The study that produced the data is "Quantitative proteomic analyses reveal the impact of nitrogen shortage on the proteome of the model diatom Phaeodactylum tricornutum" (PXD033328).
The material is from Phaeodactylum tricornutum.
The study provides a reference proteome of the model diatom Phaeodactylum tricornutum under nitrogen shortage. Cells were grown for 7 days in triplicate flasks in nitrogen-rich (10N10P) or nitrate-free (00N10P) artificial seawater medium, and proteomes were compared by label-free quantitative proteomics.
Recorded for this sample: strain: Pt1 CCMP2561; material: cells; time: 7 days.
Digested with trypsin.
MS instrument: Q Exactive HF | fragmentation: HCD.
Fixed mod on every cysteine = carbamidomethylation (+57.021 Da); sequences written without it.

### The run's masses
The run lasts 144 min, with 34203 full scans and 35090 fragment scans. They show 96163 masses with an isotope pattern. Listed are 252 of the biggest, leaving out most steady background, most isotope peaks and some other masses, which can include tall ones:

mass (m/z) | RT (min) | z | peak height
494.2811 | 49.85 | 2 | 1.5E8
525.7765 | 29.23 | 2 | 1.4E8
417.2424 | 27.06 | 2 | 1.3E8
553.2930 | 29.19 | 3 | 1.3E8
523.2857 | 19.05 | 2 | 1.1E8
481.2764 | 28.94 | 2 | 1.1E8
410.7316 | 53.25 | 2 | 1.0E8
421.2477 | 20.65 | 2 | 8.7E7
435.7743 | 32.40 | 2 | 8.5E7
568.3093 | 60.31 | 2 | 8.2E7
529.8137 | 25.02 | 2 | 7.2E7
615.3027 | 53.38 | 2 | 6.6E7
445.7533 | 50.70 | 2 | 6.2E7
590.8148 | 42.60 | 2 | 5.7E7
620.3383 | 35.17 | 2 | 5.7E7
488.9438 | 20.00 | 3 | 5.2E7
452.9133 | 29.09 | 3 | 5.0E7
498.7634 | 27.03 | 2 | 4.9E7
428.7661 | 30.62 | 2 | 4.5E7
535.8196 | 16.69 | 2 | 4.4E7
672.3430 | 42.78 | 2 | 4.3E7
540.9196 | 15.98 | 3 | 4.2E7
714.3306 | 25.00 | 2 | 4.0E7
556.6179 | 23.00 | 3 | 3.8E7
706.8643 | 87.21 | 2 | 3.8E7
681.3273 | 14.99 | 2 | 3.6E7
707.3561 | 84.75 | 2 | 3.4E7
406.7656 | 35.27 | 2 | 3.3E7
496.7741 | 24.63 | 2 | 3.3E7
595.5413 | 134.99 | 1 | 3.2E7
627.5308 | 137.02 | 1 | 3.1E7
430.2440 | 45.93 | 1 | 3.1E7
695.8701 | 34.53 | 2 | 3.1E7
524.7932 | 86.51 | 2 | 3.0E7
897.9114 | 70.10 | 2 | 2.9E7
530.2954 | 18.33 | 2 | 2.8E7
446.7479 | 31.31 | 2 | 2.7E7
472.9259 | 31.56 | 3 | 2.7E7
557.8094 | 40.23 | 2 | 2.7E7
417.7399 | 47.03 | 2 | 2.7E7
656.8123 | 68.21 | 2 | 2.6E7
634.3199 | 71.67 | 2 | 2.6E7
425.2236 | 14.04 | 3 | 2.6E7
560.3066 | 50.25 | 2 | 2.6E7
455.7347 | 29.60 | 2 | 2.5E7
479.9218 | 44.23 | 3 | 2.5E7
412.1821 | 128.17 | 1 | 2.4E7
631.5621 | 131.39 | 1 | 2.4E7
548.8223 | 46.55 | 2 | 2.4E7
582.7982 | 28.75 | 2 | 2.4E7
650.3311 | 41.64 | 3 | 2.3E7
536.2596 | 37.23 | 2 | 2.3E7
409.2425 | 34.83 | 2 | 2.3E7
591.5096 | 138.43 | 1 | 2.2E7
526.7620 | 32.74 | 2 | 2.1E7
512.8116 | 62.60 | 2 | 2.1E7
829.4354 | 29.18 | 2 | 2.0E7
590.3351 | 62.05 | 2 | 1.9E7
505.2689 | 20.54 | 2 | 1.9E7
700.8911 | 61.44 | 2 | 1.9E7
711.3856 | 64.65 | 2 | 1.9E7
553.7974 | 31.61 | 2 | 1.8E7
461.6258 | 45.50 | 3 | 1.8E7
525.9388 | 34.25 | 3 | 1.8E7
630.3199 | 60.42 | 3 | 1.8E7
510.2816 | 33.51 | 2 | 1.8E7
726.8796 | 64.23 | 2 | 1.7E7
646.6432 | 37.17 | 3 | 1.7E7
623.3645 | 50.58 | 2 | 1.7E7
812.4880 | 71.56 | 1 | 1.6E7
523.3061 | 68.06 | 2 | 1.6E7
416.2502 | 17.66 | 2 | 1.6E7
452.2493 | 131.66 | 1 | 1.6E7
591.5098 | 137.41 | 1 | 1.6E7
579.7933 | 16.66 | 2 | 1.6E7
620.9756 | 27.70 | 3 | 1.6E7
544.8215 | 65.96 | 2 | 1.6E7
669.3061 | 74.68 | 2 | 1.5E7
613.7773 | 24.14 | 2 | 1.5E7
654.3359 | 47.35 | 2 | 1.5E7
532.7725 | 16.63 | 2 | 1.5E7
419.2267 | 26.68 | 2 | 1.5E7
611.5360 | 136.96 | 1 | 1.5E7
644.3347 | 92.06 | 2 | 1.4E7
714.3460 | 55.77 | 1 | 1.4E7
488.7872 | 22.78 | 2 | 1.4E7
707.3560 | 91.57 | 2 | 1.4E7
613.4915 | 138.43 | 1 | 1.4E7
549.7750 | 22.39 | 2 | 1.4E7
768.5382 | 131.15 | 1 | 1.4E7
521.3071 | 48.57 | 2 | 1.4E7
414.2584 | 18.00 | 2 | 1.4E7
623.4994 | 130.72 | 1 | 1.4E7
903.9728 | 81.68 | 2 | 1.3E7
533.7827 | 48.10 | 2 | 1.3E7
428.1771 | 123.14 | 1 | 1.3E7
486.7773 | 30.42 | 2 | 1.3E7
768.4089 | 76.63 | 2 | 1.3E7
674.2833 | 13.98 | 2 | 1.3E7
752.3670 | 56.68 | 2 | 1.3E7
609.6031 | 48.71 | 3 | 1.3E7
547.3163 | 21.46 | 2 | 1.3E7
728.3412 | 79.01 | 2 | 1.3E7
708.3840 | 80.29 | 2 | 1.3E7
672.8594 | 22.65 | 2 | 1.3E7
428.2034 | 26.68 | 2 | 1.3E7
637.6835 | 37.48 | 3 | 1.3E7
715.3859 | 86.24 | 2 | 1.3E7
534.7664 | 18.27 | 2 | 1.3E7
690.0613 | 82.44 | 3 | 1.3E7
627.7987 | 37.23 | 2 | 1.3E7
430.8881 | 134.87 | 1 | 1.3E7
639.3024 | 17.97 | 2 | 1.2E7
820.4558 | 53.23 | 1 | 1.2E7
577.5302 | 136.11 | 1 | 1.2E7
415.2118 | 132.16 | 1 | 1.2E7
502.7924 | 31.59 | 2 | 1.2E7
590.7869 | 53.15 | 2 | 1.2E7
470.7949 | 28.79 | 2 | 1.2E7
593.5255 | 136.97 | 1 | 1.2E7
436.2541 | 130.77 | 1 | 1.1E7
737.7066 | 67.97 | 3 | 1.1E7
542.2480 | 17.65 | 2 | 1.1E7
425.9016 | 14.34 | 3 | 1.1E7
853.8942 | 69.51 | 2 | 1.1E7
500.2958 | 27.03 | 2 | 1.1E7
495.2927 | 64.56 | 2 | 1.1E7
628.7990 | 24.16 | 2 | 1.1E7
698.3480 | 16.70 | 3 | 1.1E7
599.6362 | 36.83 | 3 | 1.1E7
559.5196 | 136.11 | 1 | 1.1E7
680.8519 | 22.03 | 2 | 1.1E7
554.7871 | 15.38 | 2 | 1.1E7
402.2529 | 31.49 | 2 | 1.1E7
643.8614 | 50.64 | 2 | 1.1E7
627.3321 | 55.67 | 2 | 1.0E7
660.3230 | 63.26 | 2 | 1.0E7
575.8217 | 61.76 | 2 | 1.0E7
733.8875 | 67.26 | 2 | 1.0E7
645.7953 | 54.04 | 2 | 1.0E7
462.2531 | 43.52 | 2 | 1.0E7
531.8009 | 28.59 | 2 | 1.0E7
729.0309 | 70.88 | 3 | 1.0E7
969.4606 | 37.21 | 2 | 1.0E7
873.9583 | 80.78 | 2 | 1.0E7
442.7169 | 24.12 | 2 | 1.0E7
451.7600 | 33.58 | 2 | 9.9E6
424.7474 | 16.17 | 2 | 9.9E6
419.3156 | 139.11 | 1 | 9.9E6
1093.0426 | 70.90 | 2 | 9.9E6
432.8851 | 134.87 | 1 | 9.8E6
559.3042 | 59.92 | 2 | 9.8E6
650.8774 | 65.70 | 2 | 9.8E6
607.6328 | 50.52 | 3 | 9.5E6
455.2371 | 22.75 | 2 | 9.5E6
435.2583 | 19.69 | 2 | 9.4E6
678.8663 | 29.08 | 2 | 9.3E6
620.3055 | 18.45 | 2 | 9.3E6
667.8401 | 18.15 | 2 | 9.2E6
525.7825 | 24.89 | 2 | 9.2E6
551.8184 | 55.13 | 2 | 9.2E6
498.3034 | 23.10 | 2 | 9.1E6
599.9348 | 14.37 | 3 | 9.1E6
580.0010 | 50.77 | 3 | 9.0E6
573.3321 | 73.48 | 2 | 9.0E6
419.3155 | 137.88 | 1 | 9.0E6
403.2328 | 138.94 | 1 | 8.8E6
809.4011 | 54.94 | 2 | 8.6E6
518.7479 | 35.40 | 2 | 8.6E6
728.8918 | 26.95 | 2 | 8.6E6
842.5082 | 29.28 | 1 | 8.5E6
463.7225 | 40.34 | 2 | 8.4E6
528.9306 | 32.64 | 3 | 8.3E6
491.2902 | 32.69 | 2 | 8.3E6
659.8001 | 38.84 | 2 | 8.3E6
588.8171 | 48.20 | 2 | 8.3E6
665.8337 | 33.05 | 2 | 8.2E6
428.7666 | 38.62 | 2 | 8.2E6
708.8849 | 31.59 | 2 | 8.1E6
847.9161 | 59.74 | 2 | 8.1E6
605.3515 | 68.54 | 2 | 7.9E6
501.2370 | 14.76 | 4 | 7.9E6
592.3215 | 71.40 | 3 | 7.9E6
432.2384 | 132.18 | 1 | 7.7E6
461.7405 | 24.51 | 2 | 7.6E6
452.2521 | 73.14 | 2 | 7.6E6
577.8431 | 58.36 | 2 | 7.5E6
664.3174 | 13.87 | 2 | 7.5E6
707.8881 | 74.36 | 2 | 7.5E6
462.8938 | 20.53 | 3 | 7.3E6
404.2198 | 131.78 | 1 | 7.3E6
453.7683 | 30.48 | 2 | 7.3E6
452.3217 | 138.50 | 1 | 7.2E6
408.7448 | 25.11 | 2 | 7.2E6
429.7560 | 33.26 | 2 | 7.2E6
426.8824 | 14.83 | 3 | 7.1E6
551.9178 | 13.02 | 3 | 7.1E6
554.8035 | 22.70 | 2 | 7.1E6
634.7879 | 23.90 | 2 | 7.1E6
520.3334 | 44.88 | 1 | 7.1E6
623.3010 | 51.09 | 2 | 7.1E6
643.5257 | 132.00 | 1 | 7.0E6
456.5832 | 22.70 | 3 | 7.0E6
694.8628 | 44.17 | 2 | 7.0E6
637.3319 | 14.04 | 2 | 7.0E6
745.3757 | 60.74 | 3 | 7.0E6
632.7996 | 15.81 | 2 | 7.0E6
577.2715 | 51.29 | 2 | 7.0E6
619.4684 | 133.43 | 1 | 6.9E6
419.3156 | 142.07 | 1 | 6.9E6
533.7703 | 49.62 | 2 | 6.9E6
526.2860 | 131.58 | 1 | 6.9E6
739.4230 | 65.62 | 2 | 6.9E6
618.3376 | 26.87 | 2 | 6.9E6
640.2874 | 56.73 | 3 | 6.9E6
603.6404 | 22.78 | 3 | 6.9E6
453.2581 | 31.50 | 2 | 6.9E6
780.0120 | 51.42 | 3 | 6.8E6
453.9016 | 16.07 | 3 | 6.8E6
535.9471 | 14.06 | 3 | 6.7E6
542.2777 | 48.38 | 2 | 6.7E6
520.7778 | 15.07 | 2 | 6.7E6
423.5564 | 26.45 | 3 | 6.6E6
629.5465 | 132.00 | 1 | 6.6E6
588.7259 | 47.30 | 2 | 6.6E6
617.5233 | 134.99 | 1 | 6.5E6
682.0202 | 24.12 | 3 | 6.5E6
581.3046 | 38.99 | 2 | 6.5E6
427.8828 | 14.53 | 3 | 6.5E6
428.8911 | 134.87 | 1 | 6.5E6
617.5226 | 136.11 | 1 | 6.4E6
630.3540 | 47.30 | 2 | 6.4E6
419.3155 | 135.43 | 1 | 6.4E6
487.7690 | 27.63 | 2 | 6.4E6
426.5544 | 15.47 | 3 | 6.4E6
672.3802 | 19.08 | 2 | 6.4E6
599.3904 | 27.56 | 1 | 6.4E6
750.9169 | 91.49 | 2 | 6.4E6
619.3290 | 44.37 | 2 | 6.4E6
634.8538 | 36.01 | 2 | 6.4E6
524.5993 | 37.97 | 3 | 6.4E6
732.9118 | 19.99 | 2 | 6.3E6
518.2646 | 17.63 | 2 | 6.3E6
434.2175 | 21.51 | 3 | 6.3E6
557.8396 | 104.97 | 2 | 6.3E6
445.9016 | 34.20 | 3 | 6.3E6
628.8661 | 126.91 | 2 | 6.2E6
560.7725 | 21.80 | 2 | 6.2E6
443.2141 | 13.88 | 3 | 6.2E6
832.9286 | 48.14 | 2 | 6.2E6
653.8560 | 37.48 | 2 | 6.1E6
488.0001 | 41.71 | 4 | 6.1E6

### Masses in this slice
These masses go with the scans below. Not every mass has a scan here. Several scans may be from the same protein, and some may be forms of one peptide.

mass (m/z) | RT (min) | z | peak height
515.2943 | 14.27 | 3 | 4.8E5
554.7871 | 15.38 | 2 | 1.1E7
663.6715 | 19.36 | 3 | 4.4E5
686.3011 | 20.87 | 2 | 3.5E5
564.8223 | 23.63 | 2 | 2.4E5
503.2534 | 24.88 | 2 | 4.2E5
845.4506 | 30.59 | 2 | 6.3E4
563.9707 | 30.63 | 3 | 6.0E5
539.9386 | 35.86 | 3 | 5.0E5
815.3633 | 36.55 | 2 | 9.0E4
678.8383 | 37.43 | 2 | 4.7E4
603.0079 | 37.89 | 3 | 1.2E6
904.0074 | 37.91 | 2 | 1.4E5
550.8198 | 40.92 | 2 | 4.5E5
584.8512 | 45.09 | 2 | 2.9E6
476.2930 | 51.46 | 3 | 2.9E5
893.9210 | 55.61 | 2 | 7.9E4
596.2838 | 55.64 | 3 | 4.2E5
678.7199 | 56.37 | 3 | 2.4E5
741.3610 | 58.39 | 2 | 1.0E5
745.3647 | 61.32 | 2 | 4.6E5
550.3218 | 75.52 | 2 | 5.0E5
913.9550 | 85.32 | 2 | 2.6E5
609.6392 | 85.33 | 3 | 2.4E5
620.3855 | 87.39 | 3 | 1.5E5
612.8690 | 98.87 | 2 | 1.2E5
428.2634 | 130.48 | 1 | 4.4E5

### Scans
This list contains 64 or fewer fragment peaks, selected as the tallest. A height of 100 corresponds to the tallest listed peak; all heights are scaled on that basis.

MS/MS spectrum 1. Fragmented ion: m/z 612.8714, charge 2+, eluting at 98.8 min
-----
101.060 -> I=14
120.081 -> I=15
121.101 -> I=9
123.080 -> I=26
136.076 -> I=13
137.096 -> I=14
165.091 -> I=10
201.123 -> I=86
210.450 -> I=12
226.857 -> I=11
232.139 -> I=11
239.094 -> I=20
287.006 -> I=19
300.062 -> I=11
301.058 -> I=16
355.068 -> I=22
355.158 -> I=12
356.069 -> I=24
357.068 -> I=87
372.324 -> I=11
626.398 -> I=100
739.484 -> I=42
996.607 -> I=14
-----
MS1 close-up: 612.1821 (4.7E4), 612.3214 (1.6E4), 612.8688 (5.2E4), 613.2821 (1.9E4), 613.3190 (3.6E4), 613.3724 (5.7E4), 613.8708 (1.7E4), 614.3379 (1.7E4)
Annotated peaks: 201.123 (a2) | 232.139 (y2) | 355.158 (b4-H2O) | 626.398 (y6) | 739.484 (y7) | 996.607 (y10)
Top candidate: DLSGLLPVVVGR [90%]

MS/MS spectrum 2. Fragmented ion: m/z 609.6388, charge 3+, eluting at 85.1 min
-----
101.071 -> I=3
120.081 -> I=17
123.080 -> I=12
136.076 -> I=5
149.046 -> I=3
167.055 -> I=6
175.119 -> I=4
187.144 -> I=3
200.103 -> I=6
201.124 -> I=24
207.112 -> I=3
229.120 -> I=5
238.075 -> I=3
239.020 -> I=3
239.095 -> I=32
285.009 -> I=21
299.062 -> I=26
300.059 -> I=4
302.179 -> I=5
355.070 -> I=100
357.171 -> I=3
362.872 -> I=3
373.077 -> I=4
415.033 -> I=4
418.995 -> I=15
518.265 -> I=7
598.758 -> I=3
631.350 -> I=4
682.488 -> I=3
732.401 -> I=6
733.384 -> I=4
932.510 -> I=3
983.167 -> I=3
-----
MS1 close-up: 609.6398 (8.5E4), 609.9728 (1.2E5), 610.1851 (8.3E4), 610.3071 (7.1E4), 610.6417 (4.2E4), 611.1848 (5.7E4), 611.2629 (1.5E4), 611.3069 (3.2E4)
Annotated peaks: 101.071 (imm. Q) | 120.081 (imm. F) | 136.076 (imm. Y) | 175.119 (y1) | 201.124 (a2) | 229.120 (b2) | 518.265 (y4) | 631.350 (y5) | 732.401 (y6)
Top candidate: DLAQYASFAQTLQQSR [90%]

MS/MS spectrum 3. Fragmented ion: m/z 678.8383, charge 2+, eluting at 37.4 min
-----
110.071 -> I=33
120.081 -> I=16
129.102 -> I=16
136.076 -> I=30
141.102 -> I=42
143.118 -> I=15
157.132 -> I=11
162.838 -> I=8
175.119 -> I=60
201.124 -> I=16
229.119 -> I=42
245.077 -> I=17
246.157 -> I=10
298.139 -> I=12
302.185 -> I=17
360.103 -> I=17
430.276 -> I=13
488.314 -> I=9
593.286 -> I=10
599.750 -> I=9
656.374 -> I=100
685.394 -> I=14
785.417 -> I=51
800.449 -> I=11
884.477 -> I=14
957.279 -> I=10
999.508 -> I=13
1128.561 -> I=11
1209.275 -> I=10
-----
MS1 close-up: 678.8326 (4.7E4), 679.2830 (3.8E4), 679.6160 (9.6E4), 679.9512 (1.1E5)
Annotated peaks: 175.119 (y1) | 201.124 (a2) | 229.119 (b2) | 245.077 (int(DE)) | 246.157 (y2) | 298.139 (int(PEA)) | 360.103 (int(DED)) | 430.276 (y4) | 656.374 (y6) | 785.417 (y7) | 884.477 (y8) | 999.508 (y9) | 1128.561 (y10)
Top candidate: LDEDVEPEAIAR [99%]

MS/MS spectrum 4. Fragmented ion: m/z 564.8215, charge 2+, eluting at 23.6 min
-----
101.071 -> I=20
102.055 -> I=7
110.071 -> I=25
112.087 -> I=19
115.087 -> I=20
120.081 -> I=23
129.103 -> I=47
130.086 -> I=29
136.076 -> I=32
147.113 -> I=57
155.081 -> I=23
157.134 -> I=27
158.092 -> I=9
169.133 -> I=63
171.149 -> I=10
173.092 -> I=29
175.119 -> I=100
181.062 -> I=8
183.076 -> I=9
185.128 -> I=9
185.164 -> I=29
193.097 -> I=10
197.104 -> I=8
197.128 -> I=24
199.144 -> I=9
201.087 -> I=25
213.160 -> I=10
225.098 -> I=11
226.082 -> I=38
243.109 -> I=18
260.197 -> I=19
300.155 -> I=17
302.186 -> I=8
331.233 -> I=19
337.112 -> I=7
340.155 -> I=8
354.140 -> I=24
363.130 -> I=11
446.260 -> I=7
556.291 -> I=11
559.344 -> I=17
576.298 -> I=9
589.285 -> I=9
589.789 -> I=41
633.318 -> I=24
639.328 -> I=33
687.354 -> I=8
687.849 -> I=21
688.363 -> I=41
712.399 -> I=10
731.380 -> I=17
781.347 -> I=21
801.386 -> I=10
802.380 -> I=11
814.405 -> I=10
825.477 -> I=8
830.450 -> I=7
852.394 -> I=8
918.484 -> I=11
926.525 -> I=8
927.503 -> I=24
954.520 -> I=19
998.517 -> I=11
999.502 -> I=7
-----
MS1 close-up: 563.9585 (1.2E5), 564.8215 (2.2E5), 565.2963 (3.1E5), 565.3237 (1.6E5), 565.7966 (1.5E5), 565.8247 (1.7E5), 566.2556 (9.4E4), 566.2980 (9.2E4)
Annotated peaks: 102.055 (imm. E) | 112.087 (imm. R-NH3) | 157.134 (a2) | 158.092 (y1-NH3) | 175.119 (y1) | 185.128 (b2) | 712.399 (b6) | 814.405 (y6-NH3) | 825.477 (b7) | 926.525 (a8) | 954.520 (b8)
Top candidate: IAIREEIER [98%]

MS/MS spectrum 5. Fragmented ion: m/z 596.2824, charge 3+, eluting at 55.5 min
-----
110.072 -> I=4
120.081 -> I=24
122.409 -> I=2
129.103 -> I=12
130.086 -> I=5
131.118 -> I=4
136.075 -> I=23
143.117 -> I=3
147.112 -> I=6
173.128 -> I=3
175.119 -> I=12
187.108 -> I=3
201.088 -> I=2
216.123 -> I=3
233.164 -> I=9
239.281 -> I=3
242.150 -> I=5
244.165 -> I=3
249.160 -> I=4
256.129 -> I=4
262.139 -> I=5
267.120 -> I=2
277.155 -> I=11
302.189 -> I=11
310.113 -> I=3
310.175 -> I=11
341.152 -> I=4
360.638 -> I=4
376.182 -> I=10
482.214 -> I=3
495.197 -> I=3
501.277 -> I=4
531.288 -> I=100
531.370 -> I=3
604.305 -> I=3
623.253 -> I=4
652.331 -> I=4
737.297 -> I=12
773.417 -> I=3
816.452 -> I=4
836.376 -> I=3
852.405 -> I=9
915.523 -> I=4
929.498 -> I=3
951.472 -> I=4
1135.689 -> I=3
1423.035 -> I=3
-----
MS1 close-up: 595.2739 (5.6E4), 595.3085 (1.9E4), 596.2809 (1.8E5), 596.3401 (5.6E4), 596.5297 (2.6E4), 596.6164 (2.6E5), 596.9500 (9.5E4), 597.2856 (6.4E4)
Annotated peaks: 110.072 (imm. H) | 129.103 (y1-H2O) | 130.086 (y1-NH3) | 136.075 (imm. Y) | 147.112 (y1) | 262.139 (y2) | 310.113 (b3) | 360.638 (b7-NH3++) | 376.182 (y3) | 495.197 (b5) | 623.253 (b6) | 652.331 (y5) | 737.297 (b7) | 836.376 (b8) | 852.405 (y7) | 951.472 (y8)
Top candidate: GDHNAQNVVAEYLNDK [99%]

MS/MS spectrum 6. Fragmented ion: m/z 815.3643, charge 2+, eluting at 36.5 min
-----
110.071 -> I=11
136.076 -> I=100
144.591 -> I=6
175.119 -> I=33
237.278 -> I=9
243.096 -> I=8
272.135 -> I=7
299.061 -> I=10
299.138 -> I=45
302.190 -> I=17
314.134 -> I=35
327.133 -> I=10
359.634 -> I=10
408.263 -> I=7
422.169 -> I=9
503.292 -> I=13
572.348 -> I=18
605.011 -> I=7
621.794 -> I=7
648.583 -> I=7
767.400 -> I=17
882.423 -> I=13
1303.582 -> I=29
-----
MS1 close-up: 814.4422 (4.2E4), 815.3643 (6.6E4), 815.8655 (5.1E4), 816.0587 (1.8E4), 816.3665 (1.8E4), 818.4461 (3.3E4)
Annotated peaks: 136.076 (imm. Y) | 175.119 (y1) | 299.138 (a2) | 327.133 (b2) | 503.292 (y4) | 767.400 (y6) | 882.423 (y7) | 1303.582 (y11)
Top candidate: YYSGNYDTYVQTR [90%]

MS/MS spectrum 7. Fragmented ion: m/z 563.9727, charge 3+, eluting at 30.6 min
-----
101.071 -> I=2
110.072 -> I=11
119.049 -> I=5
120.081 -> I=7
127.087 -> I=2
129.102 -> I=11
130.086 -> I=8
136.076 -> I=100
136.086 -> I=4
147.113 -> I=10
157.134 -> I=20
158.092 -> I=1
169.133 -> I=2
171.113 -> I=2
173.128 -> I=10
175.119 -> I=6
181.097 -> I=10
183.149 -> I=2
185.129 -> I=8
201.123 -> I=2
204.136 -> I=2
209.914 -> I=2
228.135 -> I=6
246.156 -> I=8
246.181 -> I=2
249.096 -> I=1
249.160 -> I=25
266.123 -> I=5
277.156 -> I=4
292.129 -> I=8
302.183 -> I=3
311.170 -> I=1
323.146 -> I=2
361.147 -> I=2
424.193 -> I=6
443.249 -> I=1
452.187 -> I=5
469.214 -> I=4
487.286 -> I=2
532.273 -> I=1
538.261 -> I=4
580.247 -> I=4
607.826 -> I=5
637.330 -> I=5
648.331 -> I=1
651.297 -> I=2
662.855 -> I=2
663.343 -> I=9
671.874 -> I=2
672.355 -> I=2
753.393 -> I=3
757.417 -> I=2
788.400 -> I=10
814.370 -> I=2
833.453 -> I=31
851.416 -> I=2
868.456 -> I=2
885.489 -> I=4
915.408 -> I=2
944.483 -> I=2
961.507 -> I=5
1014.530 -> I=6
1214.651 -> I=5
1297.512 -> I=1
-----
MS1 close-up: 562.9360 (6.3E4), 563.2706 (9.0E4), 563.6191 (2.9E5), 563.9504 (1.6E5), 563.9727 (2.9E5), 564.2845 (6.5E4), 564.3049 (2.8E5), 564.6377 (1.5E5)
Annotated peaks: 101.071 (imm. Q) | 129.102 (y1-H2O) | 130.086 (y1-NH3) | 136.076 (imm. Y) | 147.113 (y1) | 157.134 (a2) | 173.128 (int(SI-CO)) | 185.129 (b2) | 201.123 (int(SI)) | 246.181 (y2) | 292.129 (int(YQ)) | 443.249 (y8++) | 487.286 (y5) | 607.826 (y11++) | 662.855 (y12-H2O++) | 663.343 (y12-NH3++) | 753.393 (y13++) | 757.417 (y7) | 868.456 (y8-NH3) | 885.489 (y8) | 1014.530 (y9) | 1214.651 (y11)
Top candidate: ALYQSIEQNRPSGVK [90%]
Likely also present: YLADAGHQPVVYEAR, charge 3, m/z 563.62; its peaks: 175.119 (y1) | 246.156 (y2) | 277.156 (b2) | 538.261 (y4) | 637.330 (y5) | 833.453 (y7) | 961.507 (y8)

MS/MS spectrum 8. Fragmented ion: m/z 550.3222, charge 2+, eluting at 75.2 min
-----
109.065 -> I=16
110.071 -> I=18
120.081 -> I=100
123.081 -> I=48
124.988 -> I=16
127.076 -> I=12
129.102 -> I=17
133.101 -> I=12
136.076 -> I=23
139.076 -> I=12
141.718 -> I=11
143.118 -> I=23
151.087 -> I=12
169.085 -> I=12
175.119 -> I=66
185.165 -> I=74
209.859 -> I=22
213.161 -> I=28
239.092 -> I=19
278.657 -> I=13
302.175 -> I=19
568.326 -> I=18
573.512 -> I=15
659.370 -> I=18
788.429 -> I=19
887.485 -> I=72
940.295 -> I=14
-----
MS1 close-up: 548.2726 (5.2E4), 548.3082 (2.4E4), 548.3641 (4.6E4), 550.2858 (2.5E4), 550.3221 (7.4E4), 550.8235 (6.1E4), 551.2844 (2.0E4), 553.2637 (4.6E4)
Annotated peaks: 175.119 (y1) | 185.165 (a2) | 213.161 (b2) | 659.370 (y5) | 788.429 (y6) | 887.485 (y7)
Top candidate: LVVEELLER [98%]

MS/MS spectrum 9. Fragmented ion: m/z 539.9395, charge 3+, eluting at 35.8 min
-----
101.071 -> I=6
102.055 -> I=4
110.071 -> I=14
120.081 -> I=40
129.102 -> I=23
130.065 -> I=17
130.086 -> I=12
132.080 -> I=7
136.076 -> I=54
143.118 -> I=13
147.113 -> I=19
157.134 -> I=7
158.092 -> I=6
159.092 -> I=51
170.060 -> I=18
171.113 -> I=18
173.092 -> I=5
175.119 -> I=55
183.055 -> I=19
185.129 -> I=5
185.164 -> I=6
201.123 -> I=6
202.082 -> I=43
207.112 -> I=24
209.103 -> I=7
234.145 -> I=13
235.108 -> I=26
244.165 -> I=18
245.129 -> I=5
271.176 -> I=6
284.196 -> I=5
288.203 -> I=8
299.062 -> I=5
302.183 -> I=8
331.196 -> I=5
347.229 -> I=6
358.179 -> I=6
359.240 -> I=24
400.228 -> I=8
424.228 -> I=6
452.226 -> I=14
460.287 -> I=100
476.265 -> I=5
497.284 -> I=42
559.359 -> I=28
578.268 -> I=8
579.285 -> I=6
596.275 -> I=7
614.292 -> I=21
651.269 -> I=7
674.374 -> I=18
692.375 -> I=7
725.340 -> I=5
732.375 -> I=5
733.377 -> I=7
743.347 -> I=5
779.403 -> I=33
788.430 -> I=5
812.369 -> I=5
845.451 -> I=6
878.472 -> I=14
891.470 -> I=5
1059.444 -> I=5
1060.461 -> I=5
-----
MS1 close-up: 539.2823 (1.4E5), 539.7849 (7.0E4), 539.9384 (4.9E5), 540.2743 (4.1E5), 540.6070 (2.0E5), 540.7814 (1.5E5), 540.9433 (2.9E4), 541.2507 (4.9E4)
Annotated peaks: 110.071 (imm. H) | 120.081 (imm. F) | 158.092 (y1-NH3) | 175.119 (y1) | 271.176 (y2-NH3) | 288.203 (y2) | 359.240 (y3) | 424.228 (a5) | 452.226 (b5) | 460.287 (y4) | 559.359 (y5) | 578.268 (b7-H2O) | 596.275 (b7) | 725.340 (b8-H2O) | 743.347 (b8) | 788.430 (y7) | 812.369 (b9-H2O) | 1059.444 (b11)
Top candidate: SGVAHGSFSNDVTALR [99%]

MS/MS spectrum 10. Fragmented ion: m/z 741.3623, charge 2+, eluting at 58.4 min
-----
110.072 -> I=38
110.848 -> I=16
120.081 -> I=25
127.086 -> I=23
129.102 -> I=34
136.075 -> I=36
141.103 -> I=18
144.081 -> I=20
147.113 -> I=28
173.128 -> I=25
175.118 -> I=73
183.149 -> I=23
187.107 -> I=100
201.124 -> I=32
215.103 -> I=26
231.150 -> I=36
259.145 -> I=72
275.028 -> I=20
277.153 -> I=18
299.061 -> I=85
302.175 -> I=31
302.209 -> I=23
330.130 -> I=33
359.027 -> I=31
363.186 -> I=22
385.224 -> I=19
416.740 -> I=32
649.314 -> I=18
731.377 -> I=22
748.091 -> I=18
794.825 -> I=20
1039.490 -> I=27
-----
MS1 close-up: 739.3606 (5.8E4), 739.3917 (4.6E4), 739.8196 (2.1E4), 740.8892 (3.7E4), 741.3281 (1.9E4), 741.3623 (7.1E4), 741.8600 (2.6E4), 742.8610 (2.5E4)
Annotated peaks: 129.102 (y1-H2O) | 136.075 (imm. Y) | 147.113 (y1) | 187.107 (a2) | 215.103 (b2) | 330.130 (b3) | 363.186 (y3) | 649.314 (y6)
Top candidate: DVDLNYLASQTDK [99%]

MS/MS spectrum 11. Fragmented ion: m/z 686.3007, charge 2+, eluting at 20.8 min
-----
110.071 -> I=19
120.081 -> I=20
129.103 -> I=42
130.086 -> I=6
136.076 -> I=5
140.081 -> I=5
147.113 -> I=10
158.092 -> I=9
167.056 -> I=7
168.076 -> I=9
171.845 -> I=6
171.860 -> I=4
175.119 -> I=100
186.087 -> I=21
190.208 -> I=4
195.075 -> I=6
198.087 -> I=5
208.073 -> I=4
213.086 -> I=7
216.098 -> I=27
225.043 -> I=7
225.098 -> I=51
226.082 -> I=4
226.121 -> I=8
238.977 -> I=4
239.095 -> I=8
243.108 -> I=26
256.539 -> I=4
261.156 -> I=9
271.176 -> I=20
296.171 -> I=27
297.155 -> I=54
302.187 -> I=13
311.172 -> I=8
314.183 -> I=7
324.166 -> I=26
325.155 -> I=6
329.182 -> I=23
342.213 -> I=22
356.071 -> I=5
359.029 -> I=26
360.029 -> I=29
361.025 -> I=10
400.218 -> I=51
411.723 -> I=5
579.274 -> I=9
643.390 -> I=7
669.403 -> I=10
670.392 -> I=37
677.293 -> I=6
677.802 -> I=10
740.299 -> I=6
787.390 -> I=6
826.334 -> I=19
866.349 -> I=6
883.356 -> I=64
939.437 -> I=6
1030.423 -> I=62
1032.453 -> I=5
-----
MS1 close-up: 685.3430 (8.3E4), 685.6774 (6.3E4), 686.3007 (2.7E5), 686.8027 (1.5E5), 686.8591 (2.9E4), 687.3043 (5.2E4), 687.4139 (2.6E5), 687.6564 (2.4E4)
Annotated peaks: 120.081 (imm. F) | 158.092 (a2) | 168.076 (b2-H2O) | 175.119 (y1) | 186.087 (b2) | 225.098 (b3-H2O) | 226.082 (b3-NH3) | 243.108 (b3) | 324.166 (b4-H2O) | 579.274 (y5) | 677.293 (p-H2O++) | 826.334 (y7) | 883.356 (y8) | 1030.423 (y9)
Top candidate: QGGVFGSCTTSDR [99%]

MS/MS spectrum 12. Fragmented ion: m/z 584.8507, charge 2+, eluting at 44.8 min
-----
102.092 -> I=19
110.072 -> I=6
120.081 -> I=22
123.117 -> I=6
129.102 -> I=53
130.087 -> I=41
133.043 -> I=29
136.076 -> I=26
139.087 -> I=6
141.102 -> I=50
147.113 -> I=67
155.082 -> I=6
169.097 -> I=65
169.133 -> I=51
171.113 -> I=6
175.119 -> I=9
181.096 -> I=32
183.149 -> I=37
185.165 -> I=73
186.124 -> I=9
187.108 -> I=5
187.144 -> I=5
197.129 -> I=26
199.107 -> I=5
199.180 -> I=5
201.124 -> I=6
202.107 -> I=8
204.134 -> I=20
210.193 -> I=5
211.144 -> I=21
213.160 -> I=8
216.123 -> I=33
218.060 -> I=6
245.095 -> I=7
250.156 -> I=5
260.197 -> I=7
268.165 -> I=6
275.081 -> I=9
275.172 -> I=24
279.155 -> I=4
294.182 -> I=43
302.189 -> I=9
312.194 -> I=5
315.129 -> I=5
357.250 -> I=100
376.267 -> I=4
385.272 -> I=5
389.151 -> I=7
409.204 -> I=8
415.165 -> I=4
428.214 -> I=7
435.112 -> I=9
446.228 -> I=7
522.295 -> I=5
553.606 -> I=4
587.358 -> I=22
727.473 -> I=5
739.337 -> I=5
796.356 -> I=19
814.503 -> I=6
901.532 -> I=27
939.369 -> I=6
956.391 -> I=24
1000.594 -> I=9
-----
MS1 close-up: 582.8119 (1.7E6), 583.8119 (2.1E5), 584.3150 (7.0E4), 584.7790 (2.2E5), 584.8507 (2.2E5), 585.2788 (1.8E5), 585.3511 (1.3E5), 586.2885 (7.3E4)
Annotated peaks: 129.102 (y1-H2O) | 130.087 (y1-NH3) | 141.102 (a2) | 147.113 (y1) | 169.097 (b2) | 250.156 (b3-H2O) | 260.197 (y2) | 268.165 (b3) | 357.250 (y3) | 727.473 (y7) | 814.503 (y8) | 901.532 (y9) | 1000.594 (y10)
Top candidate: APVSSSALVPIK [99%]

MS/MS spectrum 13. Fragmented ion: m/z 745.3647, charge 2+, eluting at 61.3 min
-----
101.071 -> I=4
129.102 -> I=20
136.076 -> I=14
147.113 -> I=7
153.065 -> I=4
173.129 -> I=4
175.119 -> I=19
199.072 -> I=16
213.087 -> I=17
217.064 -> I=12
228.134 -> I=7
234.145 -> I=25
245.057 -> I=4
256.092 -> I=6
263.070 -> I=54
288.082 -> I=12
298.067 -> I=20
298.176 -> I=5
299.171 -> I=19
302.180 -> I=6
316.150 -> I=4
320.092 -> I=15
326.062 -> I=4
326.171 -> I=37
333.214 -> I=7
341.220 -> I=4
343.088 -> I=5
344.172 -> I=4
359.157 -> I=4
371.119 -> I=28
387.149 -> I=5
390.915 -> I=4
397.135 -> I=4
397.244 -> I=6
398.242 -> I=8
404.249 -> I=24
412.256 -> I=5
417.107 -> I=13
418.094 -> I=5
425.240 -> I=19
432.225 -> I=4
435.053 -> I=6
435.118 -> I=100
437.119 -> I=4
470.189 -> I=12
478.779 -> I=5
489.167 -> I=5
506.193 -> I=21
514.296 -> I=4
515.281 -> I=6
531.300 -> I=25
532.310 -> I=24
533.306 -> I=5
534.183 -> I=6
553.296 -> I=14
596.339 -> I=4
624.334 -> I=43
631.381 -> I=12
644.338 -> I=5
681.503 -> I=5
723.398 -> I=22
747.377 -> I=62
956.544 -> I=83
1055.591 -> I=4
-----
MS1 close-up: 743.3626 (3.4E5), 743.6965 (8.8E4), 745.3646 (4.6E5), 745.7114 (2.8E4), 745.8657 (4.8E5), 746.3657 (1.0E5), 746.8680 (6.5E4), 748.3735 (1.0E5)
Annotated peaks: 101.071 (imm. Q) | 129.102 (y1-H2O) | 147.113 (y1) | 199.072 (b2-CH4SO) | 213.087 (int(PD)) | 228.134 (int(VQ)) | 234.145 (y2) | 245.057 (b2-H2O) | 256.092 (b3-CH4SO) | 263.070 (b2) | 288.082 (int(DGD)) | 299.171 (int(VQA)) | 320.092 (b3) | 326.171 (int(PDI)) | 333.214 (y3) | 341.220 (int(IVQ)) | 371.119 (b4-CH4SO) | 387.149 (int(DGDV)) | 398.242 (int(VQAV)) | 404.249 (y4) | 412.256 (int(IVQA)) | 417.107 (b4-H2O) | 425.240 (int(VPDI)) | 435.118 (b4) | 470.189 (b5-CH4SO) | 478.779 (y9++) | 506.193 (a5) | 514.296 (y5-H2O) | 515.281 (y5-NH3) | 532.310 (y5) | 534.183 (b5) | 553.296 (int(PDIVQ)) | 624.334 (int(PDIVQA)) | 631.381 (y6) | 956.544 (y9)
Top candidate: M(ox)DGDVPDIVQAVSK [99%]

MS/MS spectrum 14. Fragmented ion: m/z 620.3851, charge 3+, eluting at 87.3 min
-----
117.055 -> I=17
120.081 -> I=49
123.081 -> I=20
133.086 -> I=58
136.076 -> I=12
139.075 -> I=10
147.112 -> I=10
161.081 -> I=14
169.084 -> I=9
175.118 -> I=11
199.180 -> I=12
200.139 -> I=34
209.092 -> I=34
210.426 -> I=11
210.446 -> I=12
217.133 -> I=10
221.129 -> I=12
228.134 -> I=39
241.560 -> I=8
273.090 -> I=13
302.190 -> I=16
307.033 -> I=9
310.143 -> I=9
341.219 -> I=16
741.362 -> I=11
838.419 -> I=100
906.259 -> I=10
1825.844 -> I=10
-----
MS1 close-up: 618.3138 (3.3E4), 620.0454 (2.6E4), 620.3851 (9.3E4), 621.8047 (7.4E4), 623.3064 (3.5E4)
Annotated peaks: -
Top candidate: no peptide assigned

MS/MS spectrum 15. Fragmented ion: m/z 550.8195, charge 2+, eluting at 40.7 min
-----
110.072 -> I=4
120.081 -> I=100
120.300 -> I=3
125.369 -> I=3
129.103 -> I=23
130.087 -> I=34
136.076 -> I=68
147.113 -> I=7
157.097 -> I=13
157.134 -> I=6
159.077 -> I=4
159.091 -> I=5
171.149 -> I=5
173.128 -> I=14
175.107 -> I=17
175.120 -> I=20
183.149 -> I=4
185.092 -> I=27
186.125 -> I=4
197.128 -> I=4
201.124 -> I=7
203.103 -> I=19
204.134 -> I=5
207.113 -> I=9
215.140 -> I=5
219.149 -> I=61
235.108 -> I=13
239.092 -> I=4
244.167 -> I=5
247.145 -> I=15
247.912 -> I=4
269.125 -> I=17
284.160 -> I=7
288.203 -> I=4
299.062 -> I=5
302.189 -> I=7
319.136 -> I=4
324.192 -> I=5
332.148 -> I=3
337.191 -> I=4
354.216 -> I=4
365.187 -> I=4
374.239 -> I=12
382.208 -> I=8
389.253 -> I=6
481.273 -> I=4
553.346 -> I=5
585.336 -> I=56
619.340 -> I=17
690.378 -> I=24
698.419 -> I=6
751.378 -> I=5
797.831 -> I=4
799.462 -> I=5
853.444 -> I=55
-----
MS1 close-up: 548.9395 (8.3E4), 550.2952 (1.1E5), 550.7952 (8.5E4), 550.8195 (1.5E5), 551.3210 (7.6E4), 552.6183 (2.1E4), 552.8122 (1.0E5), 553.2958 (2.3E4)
Annotated peaks: 129.103 (y1-H2O) | 130.087 (y1-NH3) | 147.113 (y1) | 175.107 (a2) | 185.092 (b2-H2O) | 186.125 (y2-H2O) | 203.103 (b2) | 204.134 (y2) | 269.125 (int(PNG)) | 284.160 (b3-H2O) | 374.239 (y4) | 382.208 (int(LPNG)) | 585.336 (y6) | 698.419 (y7) | 799.462 (y8)
Top candidate: TTVTLPNGIGK [99%]

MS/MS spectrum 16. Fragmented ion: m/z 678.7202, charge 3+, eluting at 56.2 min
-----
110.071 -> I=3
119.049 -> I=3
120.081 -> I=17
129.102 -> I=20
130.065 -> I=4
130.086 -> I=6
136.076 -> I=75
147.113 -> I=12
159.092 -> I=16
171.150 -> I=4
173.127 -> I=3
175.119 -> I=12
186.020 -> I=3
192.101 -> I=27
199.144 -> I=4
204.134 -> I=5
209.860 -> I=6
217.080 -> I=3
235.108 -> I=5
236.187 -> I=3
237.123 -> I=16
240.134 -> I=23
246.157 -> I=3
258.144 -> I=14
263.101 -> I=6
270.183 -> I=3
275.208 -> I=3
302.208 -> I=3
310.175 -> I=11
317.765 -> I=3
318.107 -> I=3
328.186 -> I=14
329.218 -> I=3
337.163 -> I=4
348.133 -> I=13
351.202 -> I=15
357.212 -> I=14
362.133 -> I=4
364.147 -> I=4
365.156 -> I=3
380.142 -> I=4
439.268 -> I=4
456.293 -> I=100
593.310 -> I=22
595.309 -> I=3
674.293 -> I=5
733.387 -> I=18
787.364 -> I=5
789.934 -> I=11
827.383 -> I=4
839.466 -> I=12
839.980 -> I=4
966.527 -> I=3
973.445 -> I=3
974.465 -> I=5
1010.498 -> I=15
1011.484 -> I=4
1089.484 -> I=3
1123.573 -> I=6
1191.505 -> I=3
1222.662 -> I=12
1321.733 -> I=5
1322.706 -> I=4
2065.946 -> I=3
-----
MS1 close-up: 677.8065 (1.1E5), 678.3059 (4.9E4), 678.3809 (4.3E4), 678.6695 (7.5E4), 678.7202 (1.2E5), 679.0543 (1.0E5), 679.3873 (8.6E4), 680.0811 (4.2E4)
Annotated peaks: 175.119 (y1) | 240.134 (b3-H2O) | 258.144 (b3) | 270.183 (int(VIG)) | 329.218 (a4) | 357.212 (b4) | 439.268 (y4-NH3) | 456.293 (y4) | 733.387 (y14++) | 789.934 (b16++) | 839.466 (y16++) | 966.527 (y9)
Top candidate: ASVVVIGATNRPNAIDPALR [90%]

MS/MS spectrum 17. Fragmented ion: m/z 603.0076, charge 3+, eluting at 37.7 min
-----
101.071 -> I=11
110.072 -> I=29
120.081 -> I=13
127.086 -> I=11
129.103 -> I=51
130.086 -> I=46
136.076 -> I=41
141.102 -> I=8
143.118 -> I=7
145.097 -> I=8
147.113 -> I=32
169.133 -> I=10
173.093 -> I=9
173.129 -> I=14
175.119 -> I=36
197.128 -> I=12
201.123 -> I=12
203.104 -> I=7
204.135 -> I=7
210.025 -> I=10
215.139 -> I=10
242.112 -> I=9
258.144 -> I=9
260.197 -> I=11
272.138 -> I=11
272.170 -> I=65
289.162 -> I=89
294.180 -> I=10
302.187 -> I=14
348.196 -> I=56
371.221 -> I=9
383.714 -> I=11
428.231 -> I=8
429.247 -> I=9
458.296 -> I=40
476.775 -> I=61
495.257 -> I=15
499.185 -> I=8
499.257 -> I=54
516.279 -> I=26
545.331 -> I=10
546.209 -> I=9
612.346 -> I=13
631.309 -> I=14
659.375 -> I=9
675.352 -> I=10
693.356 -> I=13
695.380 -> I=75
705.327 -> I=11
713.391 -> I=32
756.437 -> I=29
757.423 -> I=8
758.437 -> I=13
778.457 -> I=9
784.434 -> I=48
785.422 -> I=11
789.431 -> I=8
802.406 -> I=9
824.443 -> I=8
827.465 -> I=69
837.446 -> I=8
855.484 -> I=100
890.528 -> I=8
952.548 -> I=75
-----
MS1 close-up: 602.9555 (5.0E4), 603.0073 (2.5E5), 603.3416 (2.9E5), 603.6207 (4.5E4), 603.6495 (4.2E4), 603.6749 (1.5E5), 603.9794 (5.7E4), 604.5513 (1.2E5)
Annotated peaks: 129.103 (y1-H2O) | 130.086 (y1-NH3) | 145.097 (int(TA-CO)) | 147.113 (y1) | 169.133 (int(PV-CO)) | 173.093 (int(TA)) | 197.128 (int(PV)) | 215.139 (int(LT)) | 260.197 (y2) | 294.180 (int(PPV)) | 348.196 (b7-H2O++) | 383.714 (b8-H2O++) | 428.231 (b4) | 458.296 (y4) | 476.775 (y9++) | 495.257 (int(PPVNS)) | 499.257 (b5) | 516.279 (b11-H2O++) | 545.331 (y5) | 612.346 (b6) | 659.375 (y6) | 675.352 (b14++) | 695.380 (b7-H2O) | 713.391 (b7) | 756.437 (a8) | 758.437 (y7) | 784.434 (b8) | 837.446 (b9-H2O) | 855.484 (b9) | 952.548 (y9)
Top candidate: RAEAALTAAPPVNSPTLK [99%]

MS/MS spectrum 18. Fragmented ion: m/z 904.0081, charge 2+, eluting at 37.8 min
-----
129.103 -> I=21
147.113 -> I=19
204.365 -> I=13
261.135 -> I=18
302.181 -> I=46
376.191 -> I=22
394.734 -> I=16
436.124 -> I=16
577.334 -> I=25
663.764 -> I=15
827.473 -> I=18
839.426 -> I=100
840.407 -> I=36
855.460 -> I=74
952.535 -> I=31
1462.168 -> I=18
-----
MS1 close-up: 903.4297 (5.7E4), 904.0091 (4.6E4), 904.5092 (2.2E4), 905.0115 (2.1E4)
Annotated peaks: 129.103 (y1-H2O) | 147.113 (y1) | 827.473 (a9) | 855.460 (b9) | 952.535 (b10)
Top candidate: RAEAALTAAPPVNSPTLK [60%]

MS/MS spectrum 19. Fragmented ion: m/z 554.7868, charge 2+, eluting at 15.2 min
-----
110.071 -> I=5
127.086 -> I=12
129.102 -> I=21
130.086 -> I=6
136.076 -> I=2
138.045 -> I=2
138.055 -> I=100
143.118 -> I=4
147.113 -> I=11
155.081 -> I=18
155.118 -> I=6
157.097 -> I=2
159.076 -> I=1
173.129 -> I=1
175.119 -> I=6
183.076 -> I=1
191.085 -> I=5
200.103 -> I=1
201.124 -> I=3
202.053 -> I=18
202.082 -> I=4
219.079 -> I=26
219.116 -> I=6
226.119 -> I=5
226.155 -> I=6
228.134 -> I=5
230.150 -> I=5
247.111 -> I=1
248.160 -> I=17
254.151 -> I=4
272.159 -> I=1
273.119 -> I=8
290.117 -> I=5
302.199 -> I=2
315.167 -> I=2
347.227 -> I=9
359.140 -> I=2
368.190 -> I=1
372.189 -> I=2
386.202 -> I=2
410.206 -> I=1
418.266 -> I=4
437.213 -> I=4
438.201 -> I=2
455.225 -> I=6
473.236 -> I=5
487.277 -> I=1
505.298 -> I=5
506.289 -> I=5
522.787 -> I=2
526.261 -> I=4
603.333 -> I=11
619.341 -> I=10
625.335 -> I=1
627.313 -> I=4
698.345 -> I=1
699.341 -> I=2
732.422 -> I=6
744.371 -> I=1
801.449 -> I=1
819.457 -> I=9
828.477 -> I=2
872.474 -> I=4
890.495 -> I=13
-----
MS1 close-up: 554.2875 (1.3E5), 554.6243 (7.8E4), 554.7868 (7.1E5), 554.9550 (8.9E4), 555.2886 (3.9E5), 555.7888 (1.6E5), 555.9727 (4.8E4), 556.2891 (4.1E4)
Annotated peaks: 129.102 (y1-H2O) | 130.086 (y1-NH3) | 147.113 (y1) | 155.081 (b2-CH4SO) | 191.085 (a2) | 219.079 (b2) | 226.119 (b3-CH4SO) | 230.150 (y2-H2O) | 248.160 (y2) | 254.151 (int(ASI-H2O)) | 272.159 (int(ASI)) | 273.119 (int(NSA)) | 290.117 (b3) | 315.167 (int(SIN)) | 347.227 (y3) | 359.140 (b4-H2O) | 372.189 (int(NSAV)) | 386.202 (int(ASIN)) | 418.266 (y4) | 505.298 (y5) | 522.787 (p-CH4SO++) | 619.341 (y6) | 627.313 (b7-CH4SO) | 698.345 (b8-CH4SO) | 732.422 (y7) | 801.449 (y8-H2O) | 819.457 (y8) | 872.474 (y9-H2O) | 890.495 (y9)
Top candidate: AM(ox)ASINSAVTK [99%]

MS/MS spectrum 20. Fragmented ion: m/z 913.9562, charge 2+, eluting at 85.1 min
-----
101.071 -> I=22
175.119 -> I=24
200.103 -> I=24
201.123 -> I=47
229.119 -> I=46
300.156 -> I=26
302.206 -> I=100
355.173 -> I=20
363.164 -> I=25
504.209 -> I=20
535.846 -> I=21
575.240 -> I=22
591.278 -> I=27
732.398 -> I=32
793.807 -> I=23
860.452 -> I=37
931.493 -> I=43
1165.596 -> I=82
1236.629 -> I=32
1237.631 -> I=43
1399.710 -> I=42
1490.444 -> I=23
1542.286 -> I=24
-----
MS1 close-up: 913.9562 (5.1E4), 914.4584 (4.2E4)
Same neutral mass as scan 2, in a different charge state and at about the same time. Shared peaks include scan 2's b2, y1 and y6.
Annotated peaks: 101.071 (imm. Q) | 175.119 (y1) | 200.103 (int(AQ)) | 201.123 (a2) | 229.119 (b2) | 300.156 (b3) | 363.164 (int(AQY)) | 591.278 (b5) | 732.398 (y6) | 860.452 (y7) | 931.493 (y8) | 1165.596 (y10) | 1236.629 (y11) | 1237.631 (y11 M+1) | 1399.710 (y12)
Top candidate: DLAQYASFAQTLQQSR [99%]

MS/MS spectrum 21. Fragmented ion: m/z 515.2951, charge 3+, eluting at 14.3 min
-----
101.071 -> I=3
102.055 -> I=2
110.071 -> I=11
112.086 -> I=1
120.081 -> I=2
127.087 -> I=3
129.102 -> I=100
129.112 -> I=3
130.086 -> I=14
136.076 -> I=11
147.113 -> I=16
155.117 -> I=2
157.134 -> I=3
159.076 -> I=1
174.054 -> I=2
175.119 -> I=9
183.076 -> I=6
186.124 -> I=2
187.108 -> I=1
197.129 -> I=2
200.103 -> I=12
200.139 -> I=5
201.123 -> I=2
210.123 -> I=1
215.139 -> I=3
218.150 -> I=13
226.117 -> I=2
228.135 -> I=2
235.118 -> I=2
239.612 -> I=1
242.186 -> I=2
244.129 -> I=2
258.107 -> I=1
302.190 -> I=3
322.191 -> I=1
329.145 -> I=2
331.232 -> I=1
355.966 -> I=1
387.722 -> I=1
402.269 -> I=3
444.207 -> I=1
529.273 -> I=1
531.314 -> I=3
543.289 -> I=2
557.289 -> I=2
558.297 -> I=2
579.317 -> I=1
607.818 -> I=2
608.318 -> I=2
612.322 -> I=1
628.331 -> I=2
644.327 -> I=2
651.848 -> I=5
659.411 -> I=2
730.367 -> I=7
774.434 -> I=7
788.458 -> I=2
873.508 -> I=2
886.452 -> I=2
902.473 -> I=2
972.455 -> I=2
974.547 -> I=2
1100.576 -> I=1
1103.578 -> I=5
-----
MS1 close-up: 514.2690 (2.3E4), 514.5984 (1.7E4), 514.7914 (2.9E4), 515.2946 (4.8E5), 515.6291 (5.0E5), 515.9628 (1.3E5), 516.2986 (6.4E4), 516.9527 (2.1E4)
Annotated peaks: 101.071 (imm. Q) | 102.055 (imm. E) | 129.102 (y1-H2O) | 130.086 (y1-NH3) | 147.113 (y1) | 200.139 (y2-H2O) | 201.123 (y2-NH3) | 218.150 (y2) | 242.186 (b2) | 329.145 (int(AQE)) | 331.232 (y3) | 387.722 (y7++) | 402.269 (y4) | 444.207 (int(DKEA)) | 531.314 (y5) | 543.289 (y10-H2O++) | 607.818 (y11-NH3++) | 608.318 (y11-NH3++ M+1) | 651.848 (y12++) | 659.411 (y6) | 774.434 (y7) | 873.508 (y8) | 974.547 (y9) | 1103.578 (y10)
Top candidate: LKAQETVDKEAIAK [99%]

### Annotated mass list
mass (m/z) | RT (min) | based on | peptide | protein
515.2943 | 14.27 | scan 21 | LKAQETVDKEAIAK | Uncharacterized protein (A0A8J9X013)
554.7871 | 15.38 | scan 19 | AM(ox)ASINSAVTK | Uncharacterized protein (A0A8J9X013)
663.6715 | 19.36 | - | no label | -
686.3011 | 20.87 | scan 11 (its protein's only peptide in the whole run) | QGGVFGSCTTSDR | Isochorismatase-like domain-containing protein (A0A8J9TCG9) (rests on one peptide)
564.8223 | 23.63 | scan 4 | IAIREEIER | hCdc48
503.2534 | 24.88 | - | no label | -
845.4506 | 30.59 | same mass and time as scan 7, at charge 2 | ALYQSIEQNRPSGVK | rpl1
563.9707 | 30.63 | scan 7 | ALYQSIEQNRPSGVK | rpl1
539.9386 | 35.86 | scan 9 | SGVAHGSFSNDVTALR | Propionyl-CoA carboxylase beta chain, mitochondrial (B7FZ17)
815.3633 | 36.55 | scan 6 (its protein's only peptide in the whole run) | YYSGNYDTYVQTR | ABC transporter domain-containing protein (A0A8J9X2D8) (rests on one peptide)
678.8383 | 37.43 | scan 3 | LDEDVEPEAIAR | hCdc48
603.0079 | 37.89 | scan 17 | RAEAALTAAPPVNSPTLK | RRM domain-containing protein (A0A8J9X176)
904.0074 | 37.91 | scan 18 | RAEAALTAAPPVNSPTLK (uncertain) | RRM domain-containing protein (A0A8J9X176), if the peptide is right
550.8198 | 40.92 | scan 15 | TTVTLPNGIGK | rpl1
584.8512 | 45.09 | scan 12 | APVSSSALVPIK | Uncharacterized protein (A0A8J9X013)
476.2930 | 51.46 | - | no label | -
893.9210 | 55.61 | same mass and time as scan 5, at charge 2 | GDHNAQNVVAEYLNDK | RRM domain-containing protein (A0A8J9X176)
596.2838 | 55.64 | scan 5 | GDHNAQNVVAEYLNDK | RRM domain-containing protein (A0A8J9X176)
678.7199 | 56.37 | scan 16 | ASVVVIGATNRPNAIDPALR | hCdc48
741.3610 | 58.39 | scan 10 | DVDLNYLASQTDK | hCdc48
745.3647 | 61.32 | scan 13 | M(ox)DGDVPDIVQAVSK | Uncharacterized protein (A0A8J9X013)
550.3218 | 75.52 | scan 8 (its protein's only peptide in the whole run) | LVVEELLER | NAD(P)-binding domain-containing protein (A0A8J9WZL5) (rests on one peptide)
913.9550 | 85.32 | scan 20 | DLAQYASFAQTLQQSR | hCdc48
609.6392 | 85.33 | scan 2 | DLAQYASFAQTLQQSR | hCdc48
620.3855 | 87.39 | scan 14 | no label | -
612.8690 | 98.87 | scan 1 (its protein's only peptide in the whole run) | DLSGLLPVVVGR | EGF-like domain-containing protein (B7FQ92) (rests on one peptide)
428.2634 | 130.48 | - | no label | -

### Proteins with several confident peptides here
- Scans 2, 3, 4, 10, 16 and 20: 5 peptides of Cell division cycle protein 48 (hCdc48, B5Y3R0). These scans cover residues 336-355, 387-398, 666-678, 694-702 and 751-766 of its 806 residues.
- Scans 5 and 17: 2 peptides of RRM domain-containing protein (PTTT1_LOCUS4302, A0A8J9X176). These scans cover residues 133-148 and 165-182 of its 254 residues. Scan 18 may belong here too.
- Scans 7 and 15: 2 peptides of Large ribosomal subunit protein uL1c (rpl1, A0T0C1). These scans cover residues 61-71 and 191-205 of its 230 residues.
- Scans 12, 13, 19 and 21: 4 peptides of Uncharacterized protein (PTTT1_LOCUS1265, A0A8J9X013). These scans cover residues 59-70, 108-121, 154-167 and 223-233 of its 241 residues.